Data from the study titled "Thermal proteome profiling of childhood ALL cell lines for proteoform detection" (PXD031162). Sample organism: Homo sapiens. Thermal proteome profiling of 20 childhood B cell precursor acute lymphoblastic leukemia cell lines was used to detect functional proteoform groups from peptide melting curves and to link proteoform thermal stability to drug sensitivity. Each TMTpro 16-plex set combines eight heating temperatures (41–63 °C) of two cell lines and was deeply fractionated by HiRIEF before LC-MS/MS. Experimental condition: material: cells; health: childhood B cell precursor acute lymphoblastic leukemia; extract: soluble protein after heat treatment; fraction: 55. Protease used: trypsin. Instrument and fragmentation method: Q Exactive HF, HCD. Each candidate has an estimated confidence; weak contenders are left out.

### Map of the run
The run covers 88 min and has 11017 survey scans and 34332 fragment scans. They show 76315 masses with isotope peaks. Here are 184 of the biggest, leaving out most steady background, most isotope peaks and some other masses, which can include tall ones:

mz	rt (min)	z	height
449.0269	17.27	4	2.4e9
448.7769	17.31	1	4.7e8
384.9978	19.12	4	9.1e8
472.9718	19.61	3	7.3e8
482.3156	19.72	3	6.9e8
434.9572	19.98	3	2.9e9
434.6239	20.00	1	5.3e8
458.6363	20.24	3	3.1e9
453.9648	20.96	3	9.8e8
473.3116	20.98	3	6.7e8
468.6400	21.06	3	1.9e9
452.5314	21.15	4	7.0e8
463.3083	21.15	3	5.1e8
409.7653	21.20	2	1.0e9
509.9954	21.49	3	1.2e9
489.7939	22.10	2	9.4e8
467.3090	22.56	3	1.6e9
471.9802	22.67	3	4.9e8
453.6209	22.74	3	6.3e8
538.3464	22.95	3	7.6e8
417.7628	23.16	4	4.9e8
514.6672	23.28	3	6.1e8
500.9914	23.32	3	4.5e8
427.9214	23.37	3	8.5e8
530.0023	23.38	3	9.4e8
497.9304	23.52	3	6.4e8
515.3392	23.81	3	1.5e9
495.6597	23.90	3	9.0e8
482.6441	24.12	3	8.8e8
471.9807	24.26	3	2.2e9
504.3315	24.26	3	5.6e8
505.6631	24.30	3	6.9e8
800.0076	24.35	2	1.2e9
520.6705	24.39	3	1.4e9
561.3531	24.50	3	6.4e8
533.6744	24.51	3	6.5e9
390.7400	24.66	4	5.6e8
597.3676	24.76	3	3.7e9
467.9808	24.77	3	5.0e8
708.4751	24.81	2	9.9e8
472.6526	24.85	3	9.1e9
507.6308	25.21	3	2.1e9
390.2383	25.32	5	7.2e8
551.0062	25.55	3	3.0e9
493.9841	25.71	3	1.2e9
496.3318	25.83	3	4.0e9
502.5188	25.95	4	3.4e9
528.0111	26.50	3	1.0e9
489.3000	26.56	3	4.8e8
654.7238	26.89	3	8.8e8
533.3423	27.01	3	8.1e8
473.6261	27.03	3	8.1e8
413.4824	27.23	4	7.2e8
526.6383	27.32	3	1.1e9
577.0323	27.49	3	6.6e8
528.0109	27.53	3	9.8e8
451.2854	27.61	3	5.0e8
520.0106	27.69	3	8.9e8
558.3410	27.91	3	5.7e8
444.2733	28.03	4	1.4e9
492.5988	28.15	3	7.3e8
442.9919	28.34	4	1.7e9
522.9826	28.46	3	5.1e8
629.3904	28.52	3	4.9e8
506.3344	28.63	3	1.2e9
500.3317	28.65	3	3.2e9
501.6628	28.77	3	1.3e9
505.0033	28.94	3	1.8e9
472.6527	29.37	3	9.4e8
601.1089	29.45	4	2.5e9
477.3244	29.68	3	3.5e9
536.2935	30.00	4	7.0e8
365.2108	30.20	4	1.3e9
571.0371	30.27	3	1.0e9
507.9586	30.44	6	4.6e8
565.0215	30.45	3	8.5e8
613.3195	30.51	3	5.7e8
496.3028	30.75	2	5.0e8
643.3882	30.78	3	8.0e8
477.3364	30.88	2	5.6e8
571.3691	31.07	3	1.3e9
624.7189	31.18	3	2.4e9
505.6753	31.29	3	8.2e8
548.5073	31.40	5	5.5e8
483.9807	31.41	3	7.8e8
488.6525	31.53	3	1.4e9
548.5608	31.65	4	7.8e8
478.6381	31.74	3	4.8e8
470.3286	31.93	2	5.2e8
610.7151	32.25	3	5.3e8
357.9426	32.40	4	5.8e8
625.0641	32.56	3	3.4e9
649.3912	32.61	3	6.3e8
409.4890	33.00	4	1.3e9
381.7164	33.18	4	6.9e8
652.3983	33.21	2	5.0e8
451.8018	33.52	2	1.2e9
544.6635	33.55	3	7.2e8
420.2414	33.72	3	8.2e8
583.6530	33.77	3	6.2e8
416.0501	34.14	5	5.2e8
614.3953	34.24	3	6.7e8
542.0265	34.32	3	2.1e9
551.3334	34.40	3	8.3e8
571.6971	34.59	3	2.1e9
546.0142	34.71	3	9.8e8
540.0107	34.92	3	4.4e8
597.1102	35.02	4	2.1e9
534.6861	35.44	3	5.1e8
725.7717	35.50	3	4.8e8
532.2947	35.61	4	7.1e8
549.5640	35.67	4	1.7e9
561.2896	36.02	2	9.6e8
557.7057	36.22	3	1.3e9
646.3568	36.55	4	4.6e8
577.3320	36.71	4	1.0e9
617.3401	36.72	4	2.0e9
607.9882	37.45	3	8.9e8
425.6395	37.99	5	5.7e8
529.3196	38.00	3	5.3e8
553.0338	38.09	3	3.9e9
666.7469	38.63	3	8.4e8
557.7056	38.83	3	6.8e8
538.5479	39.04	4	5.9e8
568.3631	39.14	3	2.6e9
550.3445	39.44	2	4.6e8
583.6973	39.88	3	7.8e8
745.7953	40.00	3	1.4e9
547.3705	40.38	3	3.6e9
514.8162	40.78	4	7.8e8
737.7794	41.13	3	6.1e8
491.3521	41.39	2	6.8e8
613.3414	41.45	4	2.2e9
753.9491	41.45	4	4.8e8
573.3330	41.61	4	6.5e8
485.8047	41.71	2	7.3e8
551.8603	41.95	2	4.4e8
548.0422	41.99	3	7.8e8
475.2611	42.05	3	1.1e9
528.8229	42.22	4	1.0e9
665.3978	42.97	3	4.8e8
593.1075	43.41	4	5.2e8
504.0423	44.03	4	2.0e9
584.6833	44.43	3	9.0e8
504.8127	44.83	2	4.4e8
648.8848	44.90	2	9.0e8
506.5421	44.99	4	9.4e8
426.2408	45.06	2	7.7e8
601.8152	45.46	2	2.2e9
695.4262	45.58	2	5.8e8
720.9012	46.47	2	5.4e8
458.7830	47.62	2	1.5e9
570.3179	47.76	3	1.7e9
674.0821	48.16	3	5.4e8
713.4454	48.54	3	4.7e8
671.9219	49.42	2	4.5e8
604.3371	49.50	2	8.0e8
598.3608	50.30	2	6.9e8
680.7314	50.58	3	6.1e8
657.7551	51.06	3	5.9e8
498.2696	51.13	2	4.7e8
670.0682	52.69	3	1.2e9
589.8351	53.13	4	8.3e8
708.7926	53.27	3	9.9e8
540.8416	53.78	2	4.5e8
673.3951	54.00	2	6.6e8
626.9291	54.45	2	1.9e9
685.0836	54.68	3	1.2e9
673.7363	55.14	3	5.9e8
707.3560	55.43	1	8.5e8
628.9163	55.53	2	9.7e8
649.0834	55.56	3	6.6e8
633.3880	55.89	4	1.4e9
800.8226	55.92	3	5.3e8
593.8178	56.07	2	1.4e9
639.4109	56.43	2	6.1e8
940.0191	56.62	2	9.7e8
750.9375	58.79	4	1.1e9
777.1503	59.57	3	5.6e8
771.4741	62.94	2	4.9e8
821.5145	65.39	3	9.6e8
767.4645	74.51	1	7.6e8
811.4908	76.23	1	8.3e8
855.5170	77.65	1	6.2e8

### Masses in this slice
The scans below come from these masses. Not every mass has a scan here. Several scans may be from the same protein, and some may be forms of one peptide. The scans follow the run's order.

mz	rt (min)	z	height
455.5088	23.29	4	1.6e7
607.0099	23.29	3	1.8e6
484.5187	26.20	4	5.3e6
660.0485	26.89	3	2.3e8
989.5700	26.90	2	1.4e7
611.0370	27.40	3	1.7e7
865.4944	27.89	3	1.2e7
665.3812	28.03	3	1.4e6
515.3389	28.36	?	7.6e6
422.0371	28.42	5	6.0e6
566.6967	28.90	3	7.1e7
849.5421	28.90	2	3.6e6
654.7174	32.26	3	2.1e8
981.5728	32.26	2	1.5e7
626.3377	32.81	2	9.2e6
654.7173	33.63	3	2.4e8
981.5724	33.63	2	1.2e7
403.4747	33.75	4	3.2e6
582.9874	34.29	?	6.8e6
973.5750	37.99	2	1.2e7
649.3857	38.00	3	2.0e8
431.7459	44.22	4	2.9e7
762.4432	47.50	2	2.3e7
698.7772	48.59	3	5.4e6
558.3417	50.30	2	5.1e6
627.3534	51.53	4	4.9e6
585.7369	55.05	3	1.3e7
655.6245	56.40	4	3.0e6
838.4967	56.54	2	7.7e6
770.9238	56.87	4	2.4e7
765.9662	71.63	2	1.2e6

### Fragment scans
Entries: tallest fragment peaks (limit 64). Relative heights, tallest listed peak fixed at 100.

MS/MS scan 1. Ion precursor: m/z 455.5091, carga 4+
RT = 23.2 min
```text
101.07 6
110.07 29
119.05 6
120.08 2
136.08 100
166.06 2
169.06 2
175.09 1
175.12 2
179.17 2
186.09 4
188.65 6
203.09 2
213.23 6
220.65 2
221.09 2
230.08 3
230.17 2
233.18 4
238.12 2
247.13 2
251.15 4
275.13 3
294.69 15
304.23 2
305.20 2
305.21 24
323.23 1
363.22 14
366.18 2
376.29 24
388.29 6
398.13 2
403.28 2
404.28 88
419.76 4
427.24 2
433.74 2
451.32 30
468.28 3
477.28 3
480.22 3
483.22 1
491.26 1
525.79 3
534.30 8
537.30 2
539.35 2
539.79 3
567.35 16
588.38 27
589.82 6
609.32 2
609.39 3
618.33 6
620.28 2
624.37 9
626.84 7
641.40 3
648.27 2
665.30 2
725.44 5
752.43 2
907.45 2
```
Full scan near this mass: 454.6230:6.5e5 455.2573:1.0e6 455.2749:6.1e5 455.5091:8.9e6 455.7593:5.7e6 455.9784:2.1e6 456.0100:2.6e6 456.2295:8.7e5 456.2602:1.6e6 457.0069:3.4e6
Explained peaks: imm. Q = 101.07, imm. H = 110.07, imm. Y = 136.08, internal-GQ = 186.09, internal-YG = 221.09, internal-ND = 230.08, internal-HH-CO = 247.13, internal-IH = 251.15, internal-HH = 275.13, y2^2 = 294.69, cleaved tag = 305.21, y3^2 = 363.22, internal-DIH = 366.18, a1 = 376.29, b1 = 404.28, y4^2 = 419.76, y1 = 451.32, y5^2 = 477.28, internal-NDIH = 480.22, y6-NH3^2 = 525.79, y6^2 = 534.30, a2 = 539.35, b2 = 567.35, y2 = 588.38, y7-NH3^2 = 589.82, y8-NH3^2 = 618.33, b3 = 624.37, y8^2 = 626.84, y3 = 725.44, b4 = 752.43
Interpretation: [TMTpro]-VYGQNDIHHK[TMTpro]
Match confidence: secure, 99%

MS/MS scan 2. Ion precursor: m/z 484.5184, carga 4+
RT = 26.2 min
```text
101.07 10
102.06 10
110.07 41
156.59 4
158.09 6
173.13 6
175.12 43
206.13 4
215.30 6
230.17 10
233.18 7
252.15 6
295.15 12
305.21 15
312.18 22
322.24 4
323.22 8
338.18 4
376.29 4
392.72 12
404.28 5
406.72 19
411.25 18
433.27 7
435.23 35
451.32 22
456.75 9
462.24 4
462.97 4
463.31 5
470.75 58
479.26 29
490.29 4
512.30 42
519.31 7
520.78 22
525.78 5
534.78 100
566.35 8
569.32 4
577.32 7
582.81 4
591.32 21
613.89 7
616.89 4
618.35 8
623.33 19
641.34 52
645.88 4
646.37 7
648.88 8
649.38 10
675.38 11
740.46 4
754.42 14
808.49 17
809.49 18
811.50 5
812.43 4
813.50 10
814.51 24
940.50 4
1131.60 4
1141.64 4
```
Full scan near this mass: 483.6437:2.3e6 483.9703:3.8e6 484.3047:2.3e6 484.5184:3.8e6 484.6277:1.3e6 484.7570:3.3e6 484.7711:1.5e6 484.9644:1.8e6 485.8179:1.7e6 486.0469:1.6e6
Explained peaks: imm. Q = 101.07, imm. E = 102.06, imm. H = 110.07, y2^2 = 156.59, y1-NH3 = 158.09, y1 = 175.12, y3^2 = 206.13, y6^3 = 252.15, y2-NH3 = 295.15, cleaved tag = 305.21, y2 = 312.18, internal-TVH = 338.18, b5^2 = 406.72, y3 = 411.25, b1 = 433.27, b6^2 = 435.23, b7-NH3^2 = 462.24, b7^2 = 470.75, b2 = 490.29, y4 = 512.30, b8-H2O^2 = 525.78, b8^2 = 534.78, b9-NH3^2 = 582.81, b9^2 = 591.32, b3 = 618.35, y5-H2O = 623.33, y5 = 641.34, b4 = 675.38, y6 = 754.42, b5 = 812.43, b7 = 940.50
Interpretation: [TMTpro]-QGQGHGAQLLETVHR
Match confidence: secure, 99%

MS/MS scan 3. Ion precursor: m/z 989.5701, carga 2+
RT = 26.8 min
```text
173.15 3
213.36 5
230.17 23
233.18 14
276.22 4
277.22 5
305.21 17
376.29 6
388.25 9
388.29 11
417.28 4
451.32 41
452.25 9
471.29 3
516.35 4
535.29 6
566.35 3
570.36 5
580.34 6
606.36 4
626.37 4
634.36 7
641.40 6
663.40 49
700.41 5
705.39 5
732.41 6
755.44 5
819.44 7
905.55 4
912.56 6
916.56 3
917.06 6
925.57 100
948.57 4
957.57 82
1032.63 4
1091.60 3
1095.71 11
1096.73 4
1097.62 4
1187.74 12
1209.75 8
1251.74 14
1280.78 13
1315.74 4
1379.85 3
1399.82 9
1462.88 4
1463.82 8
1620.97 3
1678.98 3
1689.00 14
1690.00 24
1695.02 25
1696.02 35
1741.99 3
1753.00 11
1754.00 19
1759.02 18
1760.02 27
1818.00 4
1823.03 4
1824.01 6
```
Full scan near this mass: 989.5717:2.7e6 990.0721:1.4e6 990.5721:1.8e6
Explained peaks: cleaved tag = 305.21, y1 = 451.32, b1 = 452.25, b2-CH4SO = 535.29, y2 = 566.35, b3-CH4SO = 634.36, y3 = 663.40, b4-CH4SO = 705.39, y8-NH3^2 = 755.44, b5-CH4SO = 819.44, precursor-CH4SO^2 = 957.57, y4 = 1095.71, y5 = 1209.75, b6-CH4SO = 1251.74, y6 = 1280.78, b6 = 1315.74, y7 = 1379.85, y8-CH4SO = 1462.88, b8-CH4SO = 1463.82
Interpretation: [TMTpro]-M[Oxidation]M[Oxidation]VANK[TMTpro]PDK[TMTpro]
Match confidence: secure, 99%

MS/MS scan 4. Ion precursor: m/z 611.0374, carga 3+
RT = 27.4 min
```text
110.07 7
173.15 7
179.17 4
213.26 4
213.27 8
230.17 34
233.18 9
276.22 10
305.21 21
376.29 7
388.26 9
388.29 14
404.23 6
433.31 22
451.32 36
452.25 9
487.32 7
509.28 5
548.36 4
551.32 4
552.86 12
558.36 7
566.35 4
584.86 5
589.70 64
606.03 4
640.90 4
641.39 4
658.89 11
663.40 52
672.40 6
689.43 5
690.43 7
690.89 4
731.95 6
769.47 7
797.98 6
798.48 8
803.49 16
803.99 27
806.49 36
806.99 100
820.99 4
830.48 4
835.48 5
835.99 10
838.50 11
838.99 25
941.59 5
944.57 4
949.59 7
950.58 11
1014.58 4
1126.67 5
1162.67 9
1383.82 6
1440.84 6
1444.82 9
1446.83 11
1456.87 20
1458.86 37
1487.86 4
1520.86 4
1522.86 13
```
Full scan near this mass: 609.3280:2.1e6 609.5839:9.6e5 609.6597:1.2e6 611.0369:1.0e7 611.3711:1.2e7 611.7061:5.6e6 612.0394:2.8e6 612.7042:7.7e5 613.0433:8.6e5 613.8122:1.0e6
Compared with scan 3, the neutral mass is about 147.04 Da lighter. The peaks in common include scan 3's b1, y1, y2 and y3.
Explained peaks: cleaved tag = 305.21, y1-H2O = 433.31, y1 = 451.32, b1 = 452.25, b2-CH4SO = 487.32, y4^2 = 548.36, b2 = 551.32, b3-CH4SO = 558.36, y2 = 566.35, b5^2 = 584.86, precursor-CH4SO^3 = 589.70, y6^2 = 640.90, y6^2 13C = 641.39, y3 = 663.40, b4-CH4SO = 672.40, y7^2 = 690.43, b7^2 = 690.89
Interpretation: [TMTpro]-M[Oxidation]VANK[TMTpro]PDK[TMTpro]
Match confidence: secure, 99%

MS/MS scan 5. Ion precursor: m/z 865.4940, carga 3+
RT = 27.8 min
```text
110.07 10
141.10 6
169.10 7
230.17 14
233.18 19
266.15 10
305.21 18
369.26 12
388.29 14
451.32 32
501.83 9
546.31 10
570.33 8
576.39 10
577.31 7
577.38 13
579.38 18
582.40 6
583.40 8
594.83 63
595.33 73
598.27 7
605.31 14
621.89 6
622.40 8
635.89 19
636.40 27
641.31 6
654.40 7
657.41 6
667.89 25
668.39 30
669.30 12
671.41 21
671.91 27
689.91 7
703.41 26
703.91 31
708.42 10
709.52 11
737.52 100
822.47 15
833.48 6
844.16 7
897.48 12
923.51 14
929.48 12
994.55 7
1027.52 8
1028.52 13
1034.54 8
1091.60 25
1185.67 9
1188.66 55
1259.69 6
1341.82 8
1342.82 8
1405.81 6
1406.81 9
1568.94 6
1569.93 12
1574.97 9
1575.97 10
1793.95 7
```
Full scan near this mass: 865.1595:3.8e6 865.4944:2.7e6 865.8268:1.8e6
Explained peaks: internal-PA-CO = 141.10, internal-PA = 169.10, internal-PPA = 266.15, cleaved tag = 305.21, b1^2 = 369.26, y1 = 451.32, b4^2 = 501.83, y7^2 = 546.31, y2 = 579.38, y8^2 = 594.83, y8^2 13C = 595.33, internal-PPAM[Oxidation]GQ = 598.27, b7^2 = 667.89, b7^2 13C = 668.39, b8^2 = 703.41, b8^2 13C = 703.91, y3 = 708.42, a1 = 709.52, b1 = 737.52, y4 = 822.47, y5 = 923.51, y6 = 994.55, y7 = 1091.60, y8 = 1188.66, y9 = 1259.69, b8-CH4SO = 1341.82, b8-CH4SO 13C = 1342.82, b8 = 1405.81, b8 13C = 1406.81
Interpretation: [TMTpro]-K[TMTpro]PPAM[Oxidation]GQAPPATNEQK[TMTpro] selected as M+1
Match confidence: secure, 99%

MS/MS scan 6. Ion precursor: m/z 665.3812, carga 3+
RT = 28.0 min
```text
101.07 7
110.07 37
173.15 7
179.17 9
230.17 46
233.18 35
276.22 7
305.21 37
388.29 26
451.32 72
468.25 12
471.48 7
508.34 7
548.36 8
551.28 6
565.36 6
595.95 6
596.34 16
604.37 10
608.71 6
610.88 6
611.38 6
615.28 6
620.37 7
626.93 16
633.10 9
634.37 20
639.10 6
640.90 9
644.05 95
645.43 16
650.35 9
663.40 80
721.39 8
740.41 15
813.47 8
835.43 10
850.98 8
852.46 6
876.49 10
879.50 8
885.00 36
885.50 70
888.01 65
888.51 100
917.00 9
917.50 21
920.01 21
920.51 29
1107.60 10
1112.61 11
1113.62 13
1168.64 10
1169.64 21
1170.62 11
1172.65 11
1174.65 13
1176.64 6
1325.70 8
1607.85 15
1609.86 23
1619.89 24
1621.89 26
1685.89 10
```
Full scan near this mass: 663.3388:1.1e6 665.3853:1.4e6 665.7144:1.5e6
Explained peaks: cleaved tag = 305.21, y1 = 451.32, b1 = 468.25, y4^2 = 548.36, b2-CH4SO = 551.28, b2 = 615.28, y6^2 = 640.90, precursor-CH4SO^3 = 644.05, b3-CH4SO = 650.35, y3 = 663.40, b4-CH4SO = 721.39, b5-CH4SO = 835.43
Interpretation: [TMTpro]-M[Dioxidation]M[Oxidation]VANK[TMTpro]PDK[TMTpro]
Match confidence: uncertain, 40%

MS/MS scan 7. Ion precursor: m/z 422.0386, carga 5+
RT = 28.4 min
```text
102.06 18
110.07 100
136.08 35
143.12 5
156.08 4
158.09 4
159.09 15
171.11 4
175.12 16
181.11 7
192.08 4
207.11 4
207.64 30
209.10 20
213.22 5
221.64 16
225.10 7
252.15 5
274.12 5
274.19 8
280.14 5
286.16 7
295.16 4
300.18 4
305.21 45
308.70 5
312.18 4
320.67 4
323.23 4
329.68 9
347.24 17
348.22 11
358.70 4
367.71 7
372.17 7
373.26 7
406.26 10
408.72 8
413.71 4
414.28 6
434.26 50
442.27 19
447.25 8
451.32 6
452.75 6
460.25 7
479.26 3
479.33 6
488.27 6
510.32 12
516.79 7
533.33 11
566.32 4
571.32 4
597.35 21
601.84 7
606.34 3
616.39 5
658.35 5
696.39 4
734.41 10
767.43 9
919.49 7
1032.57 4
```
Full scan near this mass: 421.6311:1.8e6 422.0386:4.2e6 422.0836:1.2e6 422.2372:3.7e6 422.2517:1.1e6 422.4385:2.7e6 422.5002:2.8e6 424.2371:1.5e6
Explained peaks: imm. E = 102.06, imm. H = 110.07, imm. Y = 136.08, internal-AV-CO = 143.12, y1-NH3 = 158.09, internal-AV = 171.11, y1 = 175.12, internal-AH-CO = 181.11, internal-AH = 209.10, internal-HS = 225.10, y2 = 274.19, internal-AHA = 280.14, cleaved tag = 305.21, y6-H2O^2 = 358.70, y6^2 = 367.71, internal-YAH = 372.17, y3 = 373.26, a1 = 406.26, b1 = 434.26, y12^3 = 447.25, b5^2 = 452.75, y8^2 = 460.25, b6-H2O^2 = 479.26, b6^2 = 488.27, y4 = 510.32, y9^2 = 516.79, b2 = 533.33, y10^2 = 566.32, y5 = 597.35, y11^2 = 601.84, b3 = 696.39, y6 = 734.41, b4 = 767.43, y8 = 919.49, y9 = 1032.57
Interpretation: [TMTpro]-EVYAHAVLGQHSHVVR
Match confidence: secure, 99%

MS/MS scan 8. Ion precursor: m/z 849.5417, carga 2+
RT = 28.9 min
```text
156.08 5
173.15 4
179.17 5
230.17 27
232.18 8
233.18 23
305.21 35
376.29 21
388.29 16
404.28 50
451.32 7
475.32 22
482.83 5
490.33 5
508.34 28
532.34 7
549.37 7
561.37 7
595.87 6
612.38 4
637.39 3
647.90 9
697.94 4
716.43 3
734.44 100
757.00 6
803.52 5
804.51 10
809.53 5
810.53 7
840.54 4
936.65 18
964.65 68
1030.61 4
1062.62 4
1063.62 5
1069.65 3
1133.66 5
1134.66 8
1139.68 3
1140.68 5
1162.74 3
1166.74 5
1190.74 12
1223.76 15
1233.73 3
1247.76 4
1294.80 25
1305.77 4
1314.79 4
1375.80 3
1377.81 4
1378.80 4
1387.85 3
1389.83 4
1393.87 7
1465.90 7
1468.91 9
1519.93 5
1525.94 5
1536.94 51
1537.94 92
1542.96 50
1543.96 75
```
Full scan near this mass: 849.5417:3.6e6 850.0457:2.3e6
Explained peaks: cleaved tag = 305.21, a1 = 376.29, b1 = 404.28, y1 = 451.32, b2 = 475.32, b4^2 = 482.83, y2-H2O = 490.33, y2 = 508.34, b3 = 532.34, internal-AGK[TMTpro] = 561.37, b6^2 = 595.87, y6^2 = 612.38, y3 = 637.39, y7^2 = 647.90, y4-H2O = 716.43, y4 = 734.44, precursor-H2O^2 = 840.54, a4 = 936.65, b4 = 964.65, a6 = 1162.74, y5 = 1166.74, b6 = 1190.74, y6 = 1223.76, b7 = 1247.76, y7 = 1294.80
Interpretation: [TMTpro]-VAGK[TMTpro]PEGK[TMTpro]
Match confidence: secure, 99%

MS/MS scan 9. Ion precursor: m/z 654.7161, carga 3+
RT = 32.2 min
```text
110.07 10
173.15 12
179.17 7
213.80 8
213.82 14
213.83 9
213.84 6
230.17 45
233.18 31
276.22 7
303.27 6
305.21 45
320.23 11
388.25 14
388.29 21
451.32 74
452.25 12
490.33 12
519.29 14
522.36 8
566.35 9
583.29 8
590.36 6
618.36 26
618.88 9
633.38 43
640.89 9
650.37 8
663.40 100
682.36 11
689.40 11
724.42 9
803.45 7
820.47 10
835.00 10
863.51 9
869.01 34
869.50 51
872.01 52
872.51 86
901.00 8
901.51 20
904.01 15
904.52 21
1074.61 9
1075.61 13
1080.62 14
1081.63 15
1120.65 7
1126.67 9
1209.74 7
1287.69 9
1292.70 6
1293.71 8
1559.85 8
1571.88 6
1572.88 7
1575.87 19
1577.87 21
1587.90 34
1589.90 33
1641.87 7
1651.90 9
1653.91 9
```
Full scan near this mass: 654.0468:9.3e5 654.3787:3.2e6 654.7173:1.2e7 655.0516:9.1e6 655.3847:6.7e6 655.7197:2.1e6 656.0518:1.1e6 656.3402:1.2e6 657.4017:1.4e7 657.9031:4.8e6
Against scan 3, the neutral mass is about 16.00 Da lighter. Recurring here: that scan's b1, y1, y2, y3 and y5.
Explained peaks: cleaved tag = 305.21, y1 = 451.32, b1 = 452.25, b2-CH4SO = 519.29, y2 = 566.35, b2 = 583.29, b3-CH4SO = 618.36, precursor-CH4SO^3 = 633.38, y6^2 = 640.89, b6^2 = 650.37, y3 = 663.40, b3 = 682.36, b4-CH4SO = 689.40, b5-CH4SO = 803.45, y5 = 1209.74
Interpretation: [TMTpro]-M[Oxidation]MVANK[TMTpro]PDK[TMTpro]
Match confidence: secure, 98%

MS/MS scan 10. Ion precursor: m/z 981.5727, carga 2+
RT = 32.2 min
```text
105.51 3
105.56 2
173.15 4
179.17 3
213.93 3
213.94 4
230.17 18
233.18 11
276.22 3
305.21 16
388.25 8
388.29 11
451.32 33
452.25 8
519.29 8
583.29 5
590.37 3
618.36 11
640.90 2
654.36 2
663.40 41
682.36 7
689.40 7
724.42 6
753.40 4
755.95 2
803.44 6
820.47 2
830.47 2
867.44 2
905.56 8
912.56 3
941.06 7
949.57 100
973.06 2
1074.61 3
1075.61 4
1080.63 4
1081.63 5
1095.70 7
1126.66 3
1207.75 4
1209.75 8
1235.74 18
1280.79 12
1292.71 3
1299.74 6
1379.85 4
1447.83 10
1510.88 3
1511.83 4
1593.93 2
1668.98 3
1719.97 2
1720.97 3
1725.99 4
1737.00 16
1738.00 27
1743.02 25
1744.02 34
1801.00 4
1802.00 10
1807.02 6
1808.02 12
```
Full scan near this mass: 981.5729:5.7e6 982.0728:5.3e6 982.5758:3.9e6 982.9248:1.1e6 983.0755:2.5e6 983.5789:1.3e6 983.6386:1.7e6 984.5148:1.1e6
The same neutral mass as scan 9, at another charge and at about the same time. The peaks in common include that scan's b1, b2, b3, y1, y3, y5 and y6^2.
Explained peaks: cleaved tag = 305.21, y1 = 451.32, b1 = 452.25, b2-CH4SO = 519.29, b2 = 583.29, b3-CH4SO = 618.36, y6^2 = 640.90, a3 = 654.36, y3 = 663.40, b3 = 682.36, b4-CH4SO = 689.40, b4 = 753.40, y8^2 = 755.95, b5-CH4SO = 803.44, b5 = 867.44, precursor-CH4SO^2 = 949.57, precursor-NH3^2 = 973.06, y4 = 1095.70, y5 = 1209.75, b6-CH4SO = 1235.74, y6 = 1280.79, b6 = 1299.74, y7 = 1379.85, b8-CH4SO = 1447.83, y8 = 1510.88, b8 = 1511.83
Interpretation: [TMTpro]-M[Oxidation]MVANK[TMTpro]PDK[TMTpro]
Match confidence: secure, 99%

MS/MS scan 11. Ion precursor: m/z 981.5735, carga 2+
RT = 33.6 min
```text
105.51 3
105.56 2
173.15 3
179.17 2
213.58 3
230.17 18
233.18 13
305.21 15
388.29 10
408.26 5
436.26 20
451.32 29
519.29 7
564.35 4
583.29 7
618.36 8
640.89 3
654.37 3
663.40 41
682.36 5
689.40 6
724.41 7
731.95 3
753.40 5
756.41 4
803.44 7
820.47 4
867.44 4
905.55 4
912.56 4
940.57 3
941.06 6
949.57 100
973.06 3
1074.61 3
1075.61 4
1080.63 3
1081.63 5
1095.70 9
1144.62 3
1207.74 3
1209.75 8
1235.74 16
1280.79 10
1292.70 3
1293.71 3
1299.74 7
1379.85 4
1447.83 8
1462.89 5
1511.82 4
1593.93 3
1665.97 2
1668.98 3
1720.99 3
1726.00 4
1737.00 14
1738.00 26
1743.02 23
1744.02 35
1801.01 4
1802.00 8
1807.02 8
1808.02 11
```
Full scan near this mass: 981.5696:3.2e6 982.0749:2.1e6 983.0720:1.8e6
Same precursor as scan 10. A modification may sit on another residue here, which would move the fragments between the two sites. Shared peaks include scan 10's b8, y1, y3, y4, y5, y6, y6^2 and y7.
Explained peaks: cleaved tag = 305.21, a1 = 408.26, b1 = 436.26, y1 = 451.32, b2-CH4SO = 519.29, b2 = 583.29, b3-CH4SO = 618.36, y6^2 = 640.89, a3 = 654.37, y3 = 663.40, b3 = 682.36, b4-CH4SO = 689.40, b4 = 753.40, b8^2 = 756.41, b5-CH4SO = 803.44, b5 = 867.44, precursor-CH4SO^2 = 949.57, precursor-NH3^2 = 973.06, y4 = 1095.70, y5 = 1209.75, b6-CH4SO = 1235.74, y6 = 1280.79, b6 = 1299.74, y7 = 1379.85, b8-CH4SO = 1447.83, y8-CH4SO = 1462.89, b8 = 1511.82
Interpretation: [TMTpro]-MM[Oxidation]VANK[TMTpro]PDK[TMTpro]
Match confidence: secure, 98%

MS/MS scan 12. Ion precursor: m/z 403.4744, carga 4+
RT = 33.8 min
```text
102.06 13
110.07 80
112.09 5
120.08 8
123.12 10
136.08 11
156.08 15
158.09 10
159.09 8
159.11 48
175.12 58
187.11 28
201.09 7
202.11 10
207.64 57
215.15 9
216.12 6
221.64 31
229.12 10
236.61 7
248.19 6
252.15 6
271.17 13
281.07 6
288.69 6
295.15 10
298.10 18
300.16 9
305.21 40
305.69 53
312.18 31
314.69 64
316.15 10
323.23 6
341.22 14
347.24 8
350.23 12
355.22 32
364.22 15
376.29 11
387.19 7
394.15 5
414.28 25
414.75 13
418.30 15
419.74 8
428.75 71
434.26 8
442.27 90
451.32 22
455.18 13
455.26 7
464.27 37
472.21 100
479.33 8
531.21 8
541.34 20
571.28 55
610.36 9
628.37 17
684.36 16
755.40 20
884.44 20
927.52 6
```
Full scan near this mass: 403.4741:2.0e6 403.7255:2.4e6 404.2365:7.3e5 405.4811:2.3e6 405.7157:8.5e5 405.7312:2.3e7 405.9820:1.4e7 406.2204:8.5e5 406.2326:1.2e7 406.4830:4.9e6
Explained peaks: imm. E = 102.06, imm. H = 110.07, imm. R-NH3 = 112.09, y1-NH3 = 158.09, internal-VS-CO = 159.11, y1 = 175.12, internal-VS = 187.11, internal-EA = 201.09, b1^2 = 221.64, internal-VE = 229.12, y3^2 = 236.61, b2^2 = 271.17, y2-NH3 = 295.15, internal-C[Carbamidomethyl]H = 298.10, internal-VEA = 300.16, cleaved tag = 305.21, b3-H2O^2 = 305.69, y2 = 312.18, b3^2 = 314.69, internal-SVE = 316.15, b4-H2O^2 = 355.22, b4^2 = 364.22, internal-SVEA = 387.19, a1 = 414.28, b5-H2O^2 = 419.74, b5^2 = 428.75, b1 = 442.27, y3-NH3 = 455.18, b6-H2O^2 = 455.26, b6^2 = 464.27, y3 = 472.21, b2 = 541.34, y4 = 571.28, b3-H2O = 610.36, b3 = 628.37, y5 = 684.36, y6 = 755.40, y7 = 884.44, b6 = 927.52
Interpretation: [TMTpro]-HVSVEALVC[Carbamidomethyl]HR
Match confidence: secure, 99%

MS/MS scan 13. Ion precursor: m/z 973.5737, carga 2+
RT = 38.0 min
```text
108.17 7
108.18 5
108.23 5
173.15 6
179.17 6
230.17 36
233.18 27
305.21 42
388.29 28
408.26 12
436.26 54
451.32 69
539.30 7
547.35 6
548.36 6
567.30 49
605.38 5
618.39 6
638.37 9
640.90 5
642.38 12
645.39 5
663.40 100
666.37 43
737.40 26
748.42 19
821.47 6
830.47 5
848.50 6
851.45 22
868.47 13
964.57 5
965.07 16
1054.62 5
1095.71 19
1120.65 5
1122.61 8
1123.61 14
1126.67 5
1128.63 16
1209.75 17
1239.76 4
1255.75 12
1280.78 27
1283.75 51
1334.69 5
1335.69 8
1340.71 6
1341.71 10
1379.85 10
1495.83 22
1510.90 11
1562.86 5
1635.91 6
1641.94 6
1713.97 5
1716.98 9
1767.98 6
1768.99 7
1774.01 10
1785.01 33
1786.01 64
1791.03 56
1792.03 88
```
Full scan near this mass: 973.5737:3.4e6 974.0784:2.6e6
Against scan 9, this peptide measures about 15.99 Da lighter. Recurring here: that scan's y1, y3, y5 and y6^2. Moved by the same mass, divided by the ion's charge: that scan's b1 to 436.26, b2 to 567.30, b3 to 666.37, b6^2 to 642.38.
Explained peaks: cleaved tag = 305.21, a1 = 408.26, b1 = 436.26, y1 = 451.32, a2 = 539.30, internal-NK[TMTpro] = 547.35, y4^2 = 548.36, b2 = 567.30, y5^2 = 605.38, internal-ANK[TMTpro] = 618.39, a3 = 638.37, y6^2 = 640.90, b6^2 = 642.38, y3-H2O = 645.39, y3 = 663.40, b3 = 666.37, b4 = 737.40, b8^2 = 748.42, b5 = 851.45, precursor-H2O^2 = 964.57, precursor-NH3^2 = 965.07, y4 = 1095.71, y5 = 1209.75, a6 = 1255.75, y6 = 1280.78, b6 = 1283.75, y7 = 1379.85, b8 = 1495.83, y8 = 1510.90
Interpretation: [TMTpro]-MMVANK[TMTpro]PDK[TMTpro]
Match confidence: secure, 99%

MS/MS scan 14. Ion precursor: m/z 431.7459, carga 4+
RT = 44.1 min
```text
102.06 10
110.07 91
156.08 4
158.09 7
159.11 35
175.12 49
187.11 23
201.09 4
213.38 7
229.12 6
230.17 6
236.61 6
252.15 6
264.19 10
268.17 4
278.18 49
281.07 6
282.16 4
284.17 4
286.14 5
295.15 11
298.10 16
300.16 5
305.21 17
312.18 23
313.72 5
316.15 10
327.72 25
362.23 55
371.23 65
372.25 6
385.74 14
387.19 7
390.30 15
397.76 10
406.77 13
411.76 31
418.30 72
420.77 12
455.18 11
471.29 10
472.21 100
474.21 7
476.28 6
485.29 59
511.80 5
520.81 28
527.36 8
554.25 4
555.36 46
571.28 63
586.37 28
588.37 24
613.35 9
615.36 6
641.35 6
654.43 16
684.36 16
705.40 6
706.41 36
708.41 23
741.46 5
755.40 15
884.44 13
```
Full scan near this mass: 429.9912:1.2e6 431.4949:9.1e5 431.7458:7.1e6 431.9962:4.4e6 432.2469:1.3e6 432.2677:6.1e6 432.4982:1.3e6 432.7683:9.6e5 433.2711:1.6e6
Compared with scan 12, the neutral mass is about 113.09 Da heavier. The peaks in common include that scan's y1, y2, y3, y3^2, y4, y5, y6 and y7. Moved by the same mass, divided by the ion's charge: that scan's b1 to 555.36 (b2 here), b1^2 to 278.18 (b2^2 here), b2 to 654.43 (b3 here), b2^2 to 327.72 (b3^2 here), b3 to 741.46 (b4 here).
Explained peaks: imm. E = 102.06, imm. H = 110.07, y1-NH3 = 158.09, internal-VS-CO = 159.11, y1 = 175.12, internal-VS = 187.11, internal-EA = 201.09, internal-VE = 229.12, y3^2 = 236.61, b2^2 = 278.18, y4^2 = 286.14, y2-NH3 = 295.15, internal-C[Carbamidomethyl]H = 298.10, internal-VEA = 300.16, cleaved tag = 305.21, y2 = 312.18, internal-SVE = 316.15, b3^2 = 327.72, b4-H2O^2 = 362.23, b4^2 = 371.23, internal-SVEA = 387.19, a1 = 390.30, b5-H2O^2 = 411.76, b1 = 418.30, b5^2 = 420.77, y3-NH3 = 455.18, y3 = 472.21, b6-H2O^2 = 476.28, b6^2 = 485.29, b7-H2O^2 = 511.80, b7^2 = 520.81, a2 = 527.36, y4-NH3 = 554.25, b2 = 555.36, y4 = 571.28, b3 = 654.43, y5 = 684.36, b4 = 741.46, y6 = 755.40, y7 = 884.44
Interpretation: [TMTpro]-LHVSVEALVC[Carbamidomethyl]HR
Match confidence: secure, 99%

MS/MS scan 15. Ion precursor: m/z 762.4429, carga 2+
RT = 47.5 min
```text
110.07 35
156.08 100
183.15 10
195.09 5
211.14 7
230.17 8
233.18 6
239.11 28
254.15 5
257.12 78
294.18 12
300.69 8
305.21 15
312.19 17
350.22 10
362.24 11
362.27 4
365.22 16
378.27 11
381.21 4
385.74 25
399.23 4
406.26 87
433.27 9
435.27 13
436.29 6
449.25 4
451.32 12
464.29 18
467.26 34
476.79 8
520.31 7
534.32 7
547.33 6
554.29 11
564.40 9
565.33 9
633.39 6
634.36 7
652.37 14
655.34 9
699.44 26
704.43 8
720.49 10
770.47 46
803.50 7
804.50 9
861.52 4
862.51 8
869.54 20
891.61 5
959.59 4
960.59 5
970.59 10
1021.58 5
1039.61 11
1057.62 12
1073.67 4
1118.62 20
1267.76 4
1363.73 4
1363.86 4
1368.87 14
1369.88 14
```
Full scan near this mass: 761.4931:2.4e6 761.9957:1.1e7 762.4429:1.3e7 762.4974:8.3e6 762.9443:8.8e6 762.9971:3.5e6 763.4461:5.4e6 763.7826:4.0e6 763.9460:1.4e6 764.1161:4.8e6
Explained peaks: imm. H = 110.07, y1 = 156.08, internal-PI-CO = 183.15, internal-PI = 211.14, y2-H2O = 239.11, y2 = 257.12, internal-PPV = 294.18, cleaved tag = 305.21, internal-PIT = 312.19, internal-PPVA = 365.22, a1 = 378.27, internal-TSPI = 399.23, b1 = 406.26, y4-H2O = 449.25, internal-PPVAV = 464.29, y4 = 467.26, y5 = 554.29, internal-PPVAVT = 565.33, y6 = 655.34, b4 = 699.44, b5 = 770.47, b6 = 869.54, b7 = 970.59, b8-H2O = 1039.61, b8 = 1057.62, y11 = 1118.62, b10 = 1267.76
Interpretation: [TMTpro]-TPPVAVTSPITH
Match confidence: secure, 99%

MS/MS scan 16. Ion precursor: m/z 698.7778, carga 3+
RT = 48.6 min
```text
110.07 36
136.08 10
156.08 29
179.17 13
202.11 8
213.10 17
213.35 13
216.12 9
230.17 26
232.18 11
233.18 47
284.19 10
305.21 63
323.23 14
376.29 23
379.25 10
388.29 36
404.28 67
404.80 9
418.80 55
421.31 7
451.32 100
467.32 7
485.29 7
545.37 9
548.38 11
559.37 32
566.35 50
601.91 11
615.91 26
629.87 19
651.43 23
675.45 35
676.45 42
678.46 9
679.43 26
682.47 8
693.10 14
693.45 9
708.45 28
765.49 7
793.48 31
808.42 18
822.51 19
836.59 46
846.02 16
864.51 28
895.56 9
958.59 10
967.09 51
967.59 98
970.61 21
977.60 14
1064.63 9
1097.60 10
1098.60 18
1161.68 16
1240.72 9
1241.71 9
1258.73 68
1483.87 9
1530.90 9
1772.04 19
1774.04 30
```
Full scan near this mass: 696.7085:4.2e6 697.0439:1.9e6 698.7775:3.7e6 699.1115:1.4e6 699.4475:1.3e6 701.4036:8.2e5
Explained peaks: cleaved tag = 305.21, a1 = 376.29, b1 = 404.28, b2^2 = 418.80, y1 = 451.32, b3^2 = 467.32, b5^2 = 559.37, y2 = 566.35, b6^2 = 615.91, y9^2 = 629.87, b7^2 = 651.43, y3 = 679.43, precursor-NH3^3 = 693.10, b8^2 = 708.45, y4 = 793.48, b10^2 = 822.51, b2 = 836.59, y10^2 = 846.02, y5 = 864.51, y6 = 977.60, y7 = 1064.63, y8 = 1161.68, y9-H2O = 1240.72, y9-NH3 = 1241.71, y9 = 1258.73
Interpretation: [TMTpro]-VK[TMTpro]PPSLANLDK[TMTpro]
Match confidence: secure, 99%

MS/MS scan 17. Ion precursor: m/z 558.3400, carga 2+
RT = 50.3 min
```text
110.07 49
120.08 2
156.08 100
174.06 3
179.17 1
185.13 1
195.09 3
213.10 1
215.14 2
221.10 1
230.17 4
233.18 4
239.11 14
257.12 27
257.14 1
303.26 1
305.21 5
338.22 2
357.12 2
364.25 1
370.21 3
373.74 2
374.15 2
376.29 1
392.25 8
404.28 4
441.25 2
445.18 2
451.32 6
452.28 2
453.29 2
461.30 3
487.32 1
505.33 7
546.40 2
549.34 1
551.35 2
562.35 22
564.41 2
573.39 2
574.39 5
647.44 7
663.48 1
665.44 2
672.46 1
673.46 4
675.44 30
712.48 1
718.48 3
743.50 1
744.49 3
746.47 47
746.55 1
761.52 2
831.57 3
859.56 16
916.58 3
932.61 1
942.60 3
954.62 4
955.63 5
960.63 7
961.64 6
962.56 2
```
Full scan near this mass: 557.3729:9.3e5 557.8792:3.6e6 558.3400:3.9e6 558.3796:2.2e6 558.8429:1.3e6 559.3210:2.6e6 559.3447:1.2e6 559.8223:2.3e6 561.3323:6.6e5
Explained peaks: imm. H = 110.07, y1 = 156.08, internal-LA = 185.13, internal-LT = 215.14, y2-H2O = 239.11, y2 = 257.12, cleaved tag = 305.21, a1 = 364.25, y3 = 370.21, b1 = 392.25, y4 = 441.25, b2-H2O = 487.32, b2 = 505.33, precursor-H2O^2 = 549.34, b3 = 562.35, a4 = 647.44, b4 = 675.44, a5 = 718.48, b5 = 746.47, a6 = 831.57, b6 = 859.56, b7-H2O = 942.60
Interpretation: [TMTpro]-SLGLALTH
Match confidence: secure, 99%

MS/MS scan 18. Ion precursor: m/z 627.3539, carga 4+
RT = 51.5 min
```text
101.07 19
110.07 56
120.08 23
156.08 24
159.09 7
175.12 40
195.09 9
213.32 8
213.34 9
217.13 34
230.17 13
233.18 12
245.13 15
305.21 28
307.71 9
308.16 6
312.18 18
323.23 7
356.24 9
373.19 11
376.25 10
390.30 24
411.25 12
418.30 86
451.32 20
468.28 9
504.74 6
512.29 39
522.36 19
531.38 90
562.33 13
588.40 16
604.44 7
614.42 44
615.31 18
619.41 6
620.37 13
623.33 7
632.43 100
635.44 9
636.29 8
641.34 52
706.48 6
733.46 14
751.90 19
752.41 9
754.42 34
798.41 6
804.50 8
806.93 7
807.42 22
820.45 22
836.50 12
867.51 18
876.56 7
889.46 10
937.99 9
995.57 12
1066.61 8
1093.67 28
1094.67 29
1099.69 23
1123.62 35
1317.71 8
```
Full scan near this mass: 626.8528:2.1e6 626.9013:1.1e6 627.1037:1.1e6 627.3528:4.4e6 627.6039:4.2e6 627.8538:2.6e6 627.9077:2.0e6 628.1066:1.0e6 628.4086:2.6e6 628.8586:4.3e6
Compared with scan 2, this peptide measures about 571.34 Da heavier. Shared peaks include scan 2's y1, y2, y3, y4, y5 and y6. Moved by the same mass, divided by the ion's charge: scan 2's b8^2 to 820.45 (b13^2 here).
Explained peaks: imm. Q = 101.07, imm. H = 110.07, imm. F = 120.08, y1 = 175.12, internal-GH = 195.09, internal-PF-CO = 217.13, internal-PF = 245.13, cleaved tag = 305.21, y2 = 312.18, internal-PFQ = 373.19, a1 = 390.30, y3 = 411.25, b1 = 418.30, y4 = 512.29, b2 = 531.38, a3 = 604.44, b3-H2O = 614.42, y5-H2O = 623.33, b3 = 632.43, y5 = 641.34, y14^2 = 751.90, y6 = 754.42, y15-H2O^2 = 806.93, y15-NH3^2 = 807.42, b13^2 = 820.45, y7 = 867.51, b5 = 876.56, y16^2 = 889.46, y17^2 = 937.99, y8 = 995.57, y9 = 1066.61, y10 = 1123.62, y12 = 1317.71
Interpretation: [TMTpro]-ILTPFQGQGHGAQLLETVHR
Match confidence: secure, 99%

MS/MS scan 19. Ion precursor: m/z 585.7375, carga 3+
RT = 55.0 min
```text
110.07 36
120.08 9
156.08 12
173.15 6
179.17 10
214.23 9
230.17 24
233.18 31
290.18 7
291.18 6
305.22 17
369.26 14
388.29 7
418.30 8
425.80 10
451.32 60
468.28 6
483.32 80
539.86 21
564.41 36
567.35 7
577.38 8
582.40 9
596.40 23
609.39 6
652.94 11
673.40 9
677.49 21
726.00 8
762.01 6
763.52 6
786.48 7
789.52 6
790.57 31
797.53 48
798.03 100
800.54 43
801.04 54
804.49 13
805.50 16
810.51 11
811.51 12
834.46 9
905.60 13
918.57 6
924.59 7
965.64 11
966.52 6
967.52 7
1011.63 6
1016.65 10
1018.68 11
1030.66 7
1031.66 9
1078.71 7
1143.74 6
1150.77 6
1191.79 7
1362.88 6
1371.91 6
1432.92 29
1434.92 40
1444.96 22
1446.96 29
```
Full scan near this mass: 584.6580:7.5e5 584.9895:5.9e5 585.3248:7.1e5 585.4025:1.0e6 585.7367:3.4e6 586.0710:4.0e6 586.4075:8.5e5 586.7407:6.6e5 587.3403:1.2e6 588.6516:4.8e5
Explained peaks: cleaved tag = 305.22, b1^2 = 369.26, b2^2 = 425.80, y1 = 451.32, b3^2 = 483.32, b4^2 = 539.86, y2 = 564.41, b5^2 = 596.40, b6^2 = 652.94, y3 = 677.49, y4 = 790.57, y5 = 905.60, b3 = 965.64, y6 = 1018.68, b4 = 1078.71, b5 = 1191.79
Interpretation: [TMTpro]-K[TMTpro]IDILLK[TMTpro]
Match confidence: secure, 99%

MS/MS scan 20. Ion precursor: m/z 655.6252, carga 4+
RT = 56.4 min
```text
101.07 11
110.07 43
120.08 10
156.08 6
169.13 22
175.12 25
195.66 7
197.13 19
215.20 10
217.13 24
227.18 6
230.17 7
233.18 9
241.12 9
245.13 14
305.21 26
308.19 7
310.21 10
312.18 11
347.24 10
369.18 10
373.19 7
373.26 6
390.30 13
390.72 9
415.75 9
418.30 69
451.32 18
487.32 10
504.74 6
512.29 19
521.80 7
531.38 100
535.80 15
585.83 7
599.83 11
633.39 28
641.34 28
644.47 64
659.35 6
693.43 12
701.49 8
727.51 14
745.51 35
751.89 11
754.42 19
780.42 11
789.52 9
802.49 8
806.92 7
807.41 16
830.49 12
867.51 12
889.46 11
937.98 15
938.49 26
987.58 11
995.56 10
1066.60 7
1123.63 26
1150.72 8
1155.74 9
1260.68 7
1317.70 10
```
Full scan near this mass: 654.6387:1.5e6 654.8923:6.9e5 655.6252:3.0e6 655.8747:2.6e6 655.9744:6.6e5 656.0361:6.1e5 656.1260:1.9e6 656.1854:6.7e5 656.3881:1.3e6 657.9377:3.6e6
Compared with scan 18, this peptide measures about 113.09 Da heavier. Recurring here: scan 18's y7, y8, y9, y10, y12, y14^2, y16^2 and y17^2. Shifted by that mass: that scan's b3 to 745.51 (b4 here).
Explained peaks: imm. Q = 101.07, imm. H = 110.07, imm. F = 120.08, y1 = 175.12, internal-PF-CO = 217.13, internal-IL = 227.18, internal-PF = 245.13, cleaved tag = 305.21, y2 = 312.18, internal-PFQ = 373.19, a1 = 390.30, b1 = 418.30, y4 = 512.29, b2 = 531.38, y5 = 641.34, b3 = 644.47, y12^2 = 659.35, b4-H2O = 727.51, b4 = 745.51, y14^2 = 751.89, y6 = 754.42, y15-H2O^2 = 806.92, y15-NH3^2 = 807.41, y7 = 867.51, y16^2 = 889.46, y17^2 = 937.98, y17^2 13C = 938.49, y8 = 995.56, y9 = 1066.60, y10 = 1123.63, y11 = 1260.68, y12 = 1317.70
Interpretation: [TMTpro]-LILTPFQGQGHGAQLLETVHR
Match confidence: secure, 99%

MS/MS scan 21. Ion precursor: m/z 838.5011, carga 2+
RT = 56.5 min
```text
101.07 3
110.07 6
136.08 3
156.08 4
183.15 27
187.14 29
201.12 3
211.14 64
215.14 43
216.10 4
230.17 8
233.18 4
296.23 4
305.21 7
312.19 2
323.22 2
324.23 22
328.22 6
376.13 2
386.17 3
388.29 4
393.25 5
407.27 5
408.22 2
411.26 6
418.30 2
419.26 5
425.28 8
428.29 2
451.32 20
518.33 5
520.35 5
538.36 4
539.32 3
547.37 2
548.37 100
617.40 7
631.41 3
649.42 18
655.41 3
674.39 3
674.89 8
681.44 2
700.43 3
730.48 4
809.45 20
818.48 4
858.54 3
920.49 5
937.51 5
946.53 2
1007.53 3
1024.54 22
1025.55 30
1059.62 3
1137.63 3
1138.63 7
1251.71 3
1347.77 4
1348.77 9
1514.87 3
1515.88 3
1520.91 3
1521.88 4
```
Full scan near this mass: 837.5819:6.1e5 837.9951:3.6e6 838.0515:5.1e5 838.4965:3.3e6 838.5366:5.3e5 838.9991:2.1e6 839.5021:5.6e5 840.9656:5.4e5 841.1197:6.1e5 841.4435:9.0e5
Explained peaks: imm. Q = 101.07, imm. Y = 136.08, cleaved tag = 305.21, b1 = 419.26, y1 = 451.32, b2 = 518.33, b3 = 617.40, y3 = 655.41, b4 = 730.48, y4 = 818.48, b5 = 858.54, y5 = 946.53, y6 = 1059.62
Interpretation: [TMTpro]-NVVLQYGFK[TMTpro]
Match confidence: probable, 90%

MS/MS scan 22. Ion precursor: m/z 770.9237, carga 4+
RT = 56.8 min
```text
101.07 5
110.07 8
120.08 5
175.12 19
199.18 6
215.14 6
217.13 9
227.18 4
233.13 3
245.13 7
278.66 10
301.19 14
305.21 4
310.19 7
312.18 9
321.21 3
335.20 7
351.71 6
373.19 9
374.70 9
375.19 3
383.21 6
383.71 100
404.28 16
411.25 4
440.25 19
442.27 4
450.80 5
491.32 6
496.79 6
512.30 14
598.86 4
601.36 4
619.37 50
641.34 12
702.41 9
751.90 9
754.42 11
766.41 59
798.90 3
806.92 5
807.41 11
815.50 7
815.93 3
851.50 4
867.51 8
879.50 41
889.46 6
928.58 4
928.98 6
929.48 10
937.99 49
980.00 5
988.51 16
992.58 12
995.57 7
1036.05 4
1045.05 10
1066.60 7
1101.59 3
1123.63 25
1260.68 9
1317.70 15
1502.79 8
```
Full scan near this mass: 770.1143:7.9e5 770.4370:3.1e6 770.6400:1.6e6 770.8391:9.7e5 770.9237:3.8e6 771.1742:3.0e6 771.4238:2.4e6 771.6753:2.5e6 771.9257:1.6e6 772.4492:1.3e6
Compared with scan 20, the neutral mass is about 461.19 Da heavier. The peaks in common include scan 20's y8, y9, y10, y11, y12, y14^2, y16^2 and y17^2. Shifted by that mass: that scan's b1 to 879.50 (b5 here), b2 to 992.58 (b6 here).
Explained peaks: imm. Q = 101.07, imm. H = 110.07, imm. F = 120.08, y1 = 175.12, internal-LI-CO = 199.18, internal-LT = 215.14, internal-PF-CO = 217.13, internal-LI = 227.18, internal-PF = 245.13, cleaved tag = 305.21, y2 = 312.18, internal-PFQ = 373.19, b1 = 404.28, y3 = 411.25, b2 = 491.32, y4 = 512.30, b3-H2O = 601.36, b3 = 619.37, y5 = 641.34, b4-CH4SO = 702.41, y14^2 = 751.90, y6 = 754.42, b4 = 766.41, y15-H2O^2 = 806.92, y15-NH3^2 = 807.41, b5-CH4SO = 815.50, y15^2 = 815.93, a5 = 851.50, y7 = 867.51, b5 = 879.50, y16^2 = 889.46, b6-CH4SO = 928.58, y17-H2O^2 = 928.98, y17-NH3^2 = 929.48, y17^2 = 937.99, y18-NH3^2 = 980.00, y18^2 = 988.51, b6 = 992.58, y8 = 995.57, y19-H2O^2 = 1036.05, y19^2 = 1045.05, y9 = 1066.60, y20^2 = 1101.59, y10 = 1123.63, y11 = 1260.68, y12 = 1317.70, y14 = 1502.79
Interpretation: [TMTpro]-VSQM[Oxidation]LILTPFQGQGHGAQLLETVHR
Match confidence: secure, 99%

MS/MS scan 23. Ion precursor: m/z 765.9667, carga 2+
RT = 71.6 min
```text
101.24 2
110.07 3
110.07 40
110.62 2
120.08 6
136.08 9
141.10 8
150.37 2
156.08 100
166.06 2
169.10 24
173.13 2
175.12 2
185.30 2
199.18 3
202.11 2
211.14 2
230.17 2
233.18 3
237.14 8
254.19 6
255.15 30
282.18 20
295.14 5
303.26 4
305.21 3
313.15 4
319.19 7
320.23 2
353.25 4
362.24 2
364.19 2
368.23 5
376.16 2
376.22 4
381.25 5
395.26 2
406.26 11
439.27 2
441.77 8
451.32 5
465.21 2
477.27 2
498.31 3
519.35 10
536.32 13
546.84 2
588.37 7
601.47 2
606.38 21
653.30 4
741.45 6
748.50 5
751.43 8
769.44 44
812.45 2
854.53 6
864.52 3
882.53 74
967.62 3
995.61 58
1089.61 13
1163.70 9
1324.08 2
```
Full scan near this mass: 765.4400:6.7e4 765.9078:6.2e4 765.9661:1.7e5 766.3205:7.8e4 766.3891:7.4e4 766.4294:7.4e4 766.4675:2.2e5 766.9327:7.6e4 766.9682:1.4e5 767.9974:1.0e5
Explained peaks: imm. H = 110.07, imm. Y = 136.08, internal-PA-CO = 141.10, y1 = 156.08, internal-PA = 169.10, internal-LP = 211.14, y2-H2O = 237.14, y2 = 255.15, internal-LPA = 282.18, cleaved tag = 305.21, internal-LSY = 364.19, y3 = 368.23, internal-PAIV = 381.25, internal-LLPA = 395.26, b1 = 406.26, y4 = 439.27, internal-LSYL = 477.27, b2 = 519.35, y5 = 536.32, b3-H2O = 588.37, b3 = 606.38, a4 = 741.45, b4-H2O = 751.43, b4 = 769.44, a5 = 854.53, b5-H2O = 864.52, b5 = 882.53, a6 = 967.62, b6 = 995.61, b8 = 1163.70
Interpretation: [TMTpro]-TLSYLLPAIVH
Match confidence: secure, 99%

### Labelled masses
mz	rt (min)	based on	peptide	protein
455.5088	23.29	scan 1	[TMTpro]-VYGQNDIHHK[TMTpro]	G3BP2
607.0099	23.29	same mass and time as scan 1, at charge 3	[TMTpro]-VYGQNDIHHK[TMTpro]	G3BP2
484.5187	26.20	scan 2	[TMTpro]-QGQGHGAQLLETVHR	HAT1
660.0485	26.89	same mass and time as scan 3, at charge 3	[TMTpro]-M[Oxidation]M[Oxidation]VANK[TMTpro]PDK[TMTpro]	SNX2
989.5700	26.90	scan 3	[TMTpro]-M[Oxidation]M[Oxidation]VANK[TMTpro]PDK[TMTpro]	SNX2
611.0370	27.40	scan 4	[TMTpro]-M[Oxidation]VANK[TMTpro]PDK[TMTpro]	SNX2
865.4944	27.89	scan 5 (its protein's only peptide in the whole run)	[TMTpro]-K[TMTpro]PPAM[Oxidation]GQAPPATNEQK[TMTpro] selected as M+1	TLK2 (rests on one peptide)
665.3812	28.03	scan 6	[TMTpro]-M[Dioxidation]M[Oxidation]VANK[TMTpro]PDK[TMTpro] (only a guess)	SNX2, if the peptide is right
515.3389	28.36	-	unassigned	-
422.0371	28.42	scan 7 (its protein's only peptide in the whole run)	[TMTpro]-EVYAHAVLGQHSHVVR	WEE1 (rests on one peptide)
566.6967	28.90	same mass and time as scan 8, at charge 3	[TMTpro]-VAGK[TMTpro]PEGK[TMTpro]	NAV1
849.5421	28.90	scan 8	[TMTpro]-VAGK[TMTpro]PEGK[TMTpro]	NAV1
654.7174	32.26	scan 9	[TMTpro]-M[Oxidation]MVANK[TMTpro]PDK[TMTpro]	SNX2
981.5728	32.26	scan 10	[TMTpro]-M[Oxidation]MVANK[TMTpro]PDK[TMTpro]	SNX2
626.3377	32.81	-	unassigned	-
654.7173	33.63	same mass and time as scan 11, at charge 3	[TMTpro]-MM[Oxidation]VANK[TMTpro]PDK[TMTpro]	SNX2
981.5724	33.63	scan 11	[TMTpro]-MM[Oxidation]VANK[TMTpro]PDK[TMTpro]	SNX2
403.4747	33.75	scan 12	[TMTpro]-HVSVEALVC[Carbamidomethyl]HR	SNX2
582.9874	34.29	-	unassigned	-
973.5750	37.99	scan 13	[TMTpro]-MMVANK[TMTpro]PDK[TMTpro]	SNX2
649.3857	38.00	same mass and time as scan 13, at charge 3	[TMTpro]-MMVANK[TMTpro]PDK[TMTpro]	SNX2
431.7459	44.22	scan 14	[TMTpro]-LHVSVEALVC[Carbamidomethyl]HR	SNX2
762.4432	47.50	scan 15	[TMTpro]-TPPVAVTSPITH	NAV1
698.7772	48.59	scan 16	[TMTpro]-VK[TMTpro]PPSLANLDK[TMTpro]	NAV1
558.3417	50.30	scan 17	[TMTpro]-SLGLALTH	NAV1
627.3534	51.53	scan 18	[TMTpro]-ILTPFQGQGHGAQLLETVHR	HAT1
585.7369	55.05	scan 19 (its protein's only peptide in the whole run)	[TMTpro]-K[TMTpro]IDILLK[TMTpro]	ATG12 (rests on one peptide)
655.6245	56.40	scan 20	[TMTpro]-LILTPFQGQGHGAQLLETVHR	HAT1
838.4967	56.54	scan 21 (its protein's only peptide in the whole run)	[TMTpro]-NVVLQYGFK[TMTpro]	CARNMT1 (rests on one peptide)
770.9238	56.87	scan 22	[TMTpro]-VSQM[Oxidation]LILTPFQGQGHGAQLLETVHR	HAT1
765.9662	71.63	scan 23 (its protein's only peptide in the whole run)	[TMTpro]-TLSYLLPAIVH	DDX5 (rests on one peptide)

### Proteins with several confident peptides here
- Scans 2, 18, 20 and 22: 4 peptides of Histone acetyltransferase type B catalytic subunit (HAT1, O14929). These scans cover residues 238-262 of its 419 residues.
- Scans 3, 4, 9, 10, 11, 12, 13 and 14: 4 peptides of Sorting nexin-2 (SNX2, O60749). These scans cover residues 323-334 and 434-442 of its 519 residues. Scan 6 may belong here too.
- Scans 8, 15, 16 and 17: 4 peptides of Neuron navigator 1 (NAV1, Q8NEY1). These scans cover residues 534-545, 553-560, 793-803 and 1386-1393 of its 1877 residues.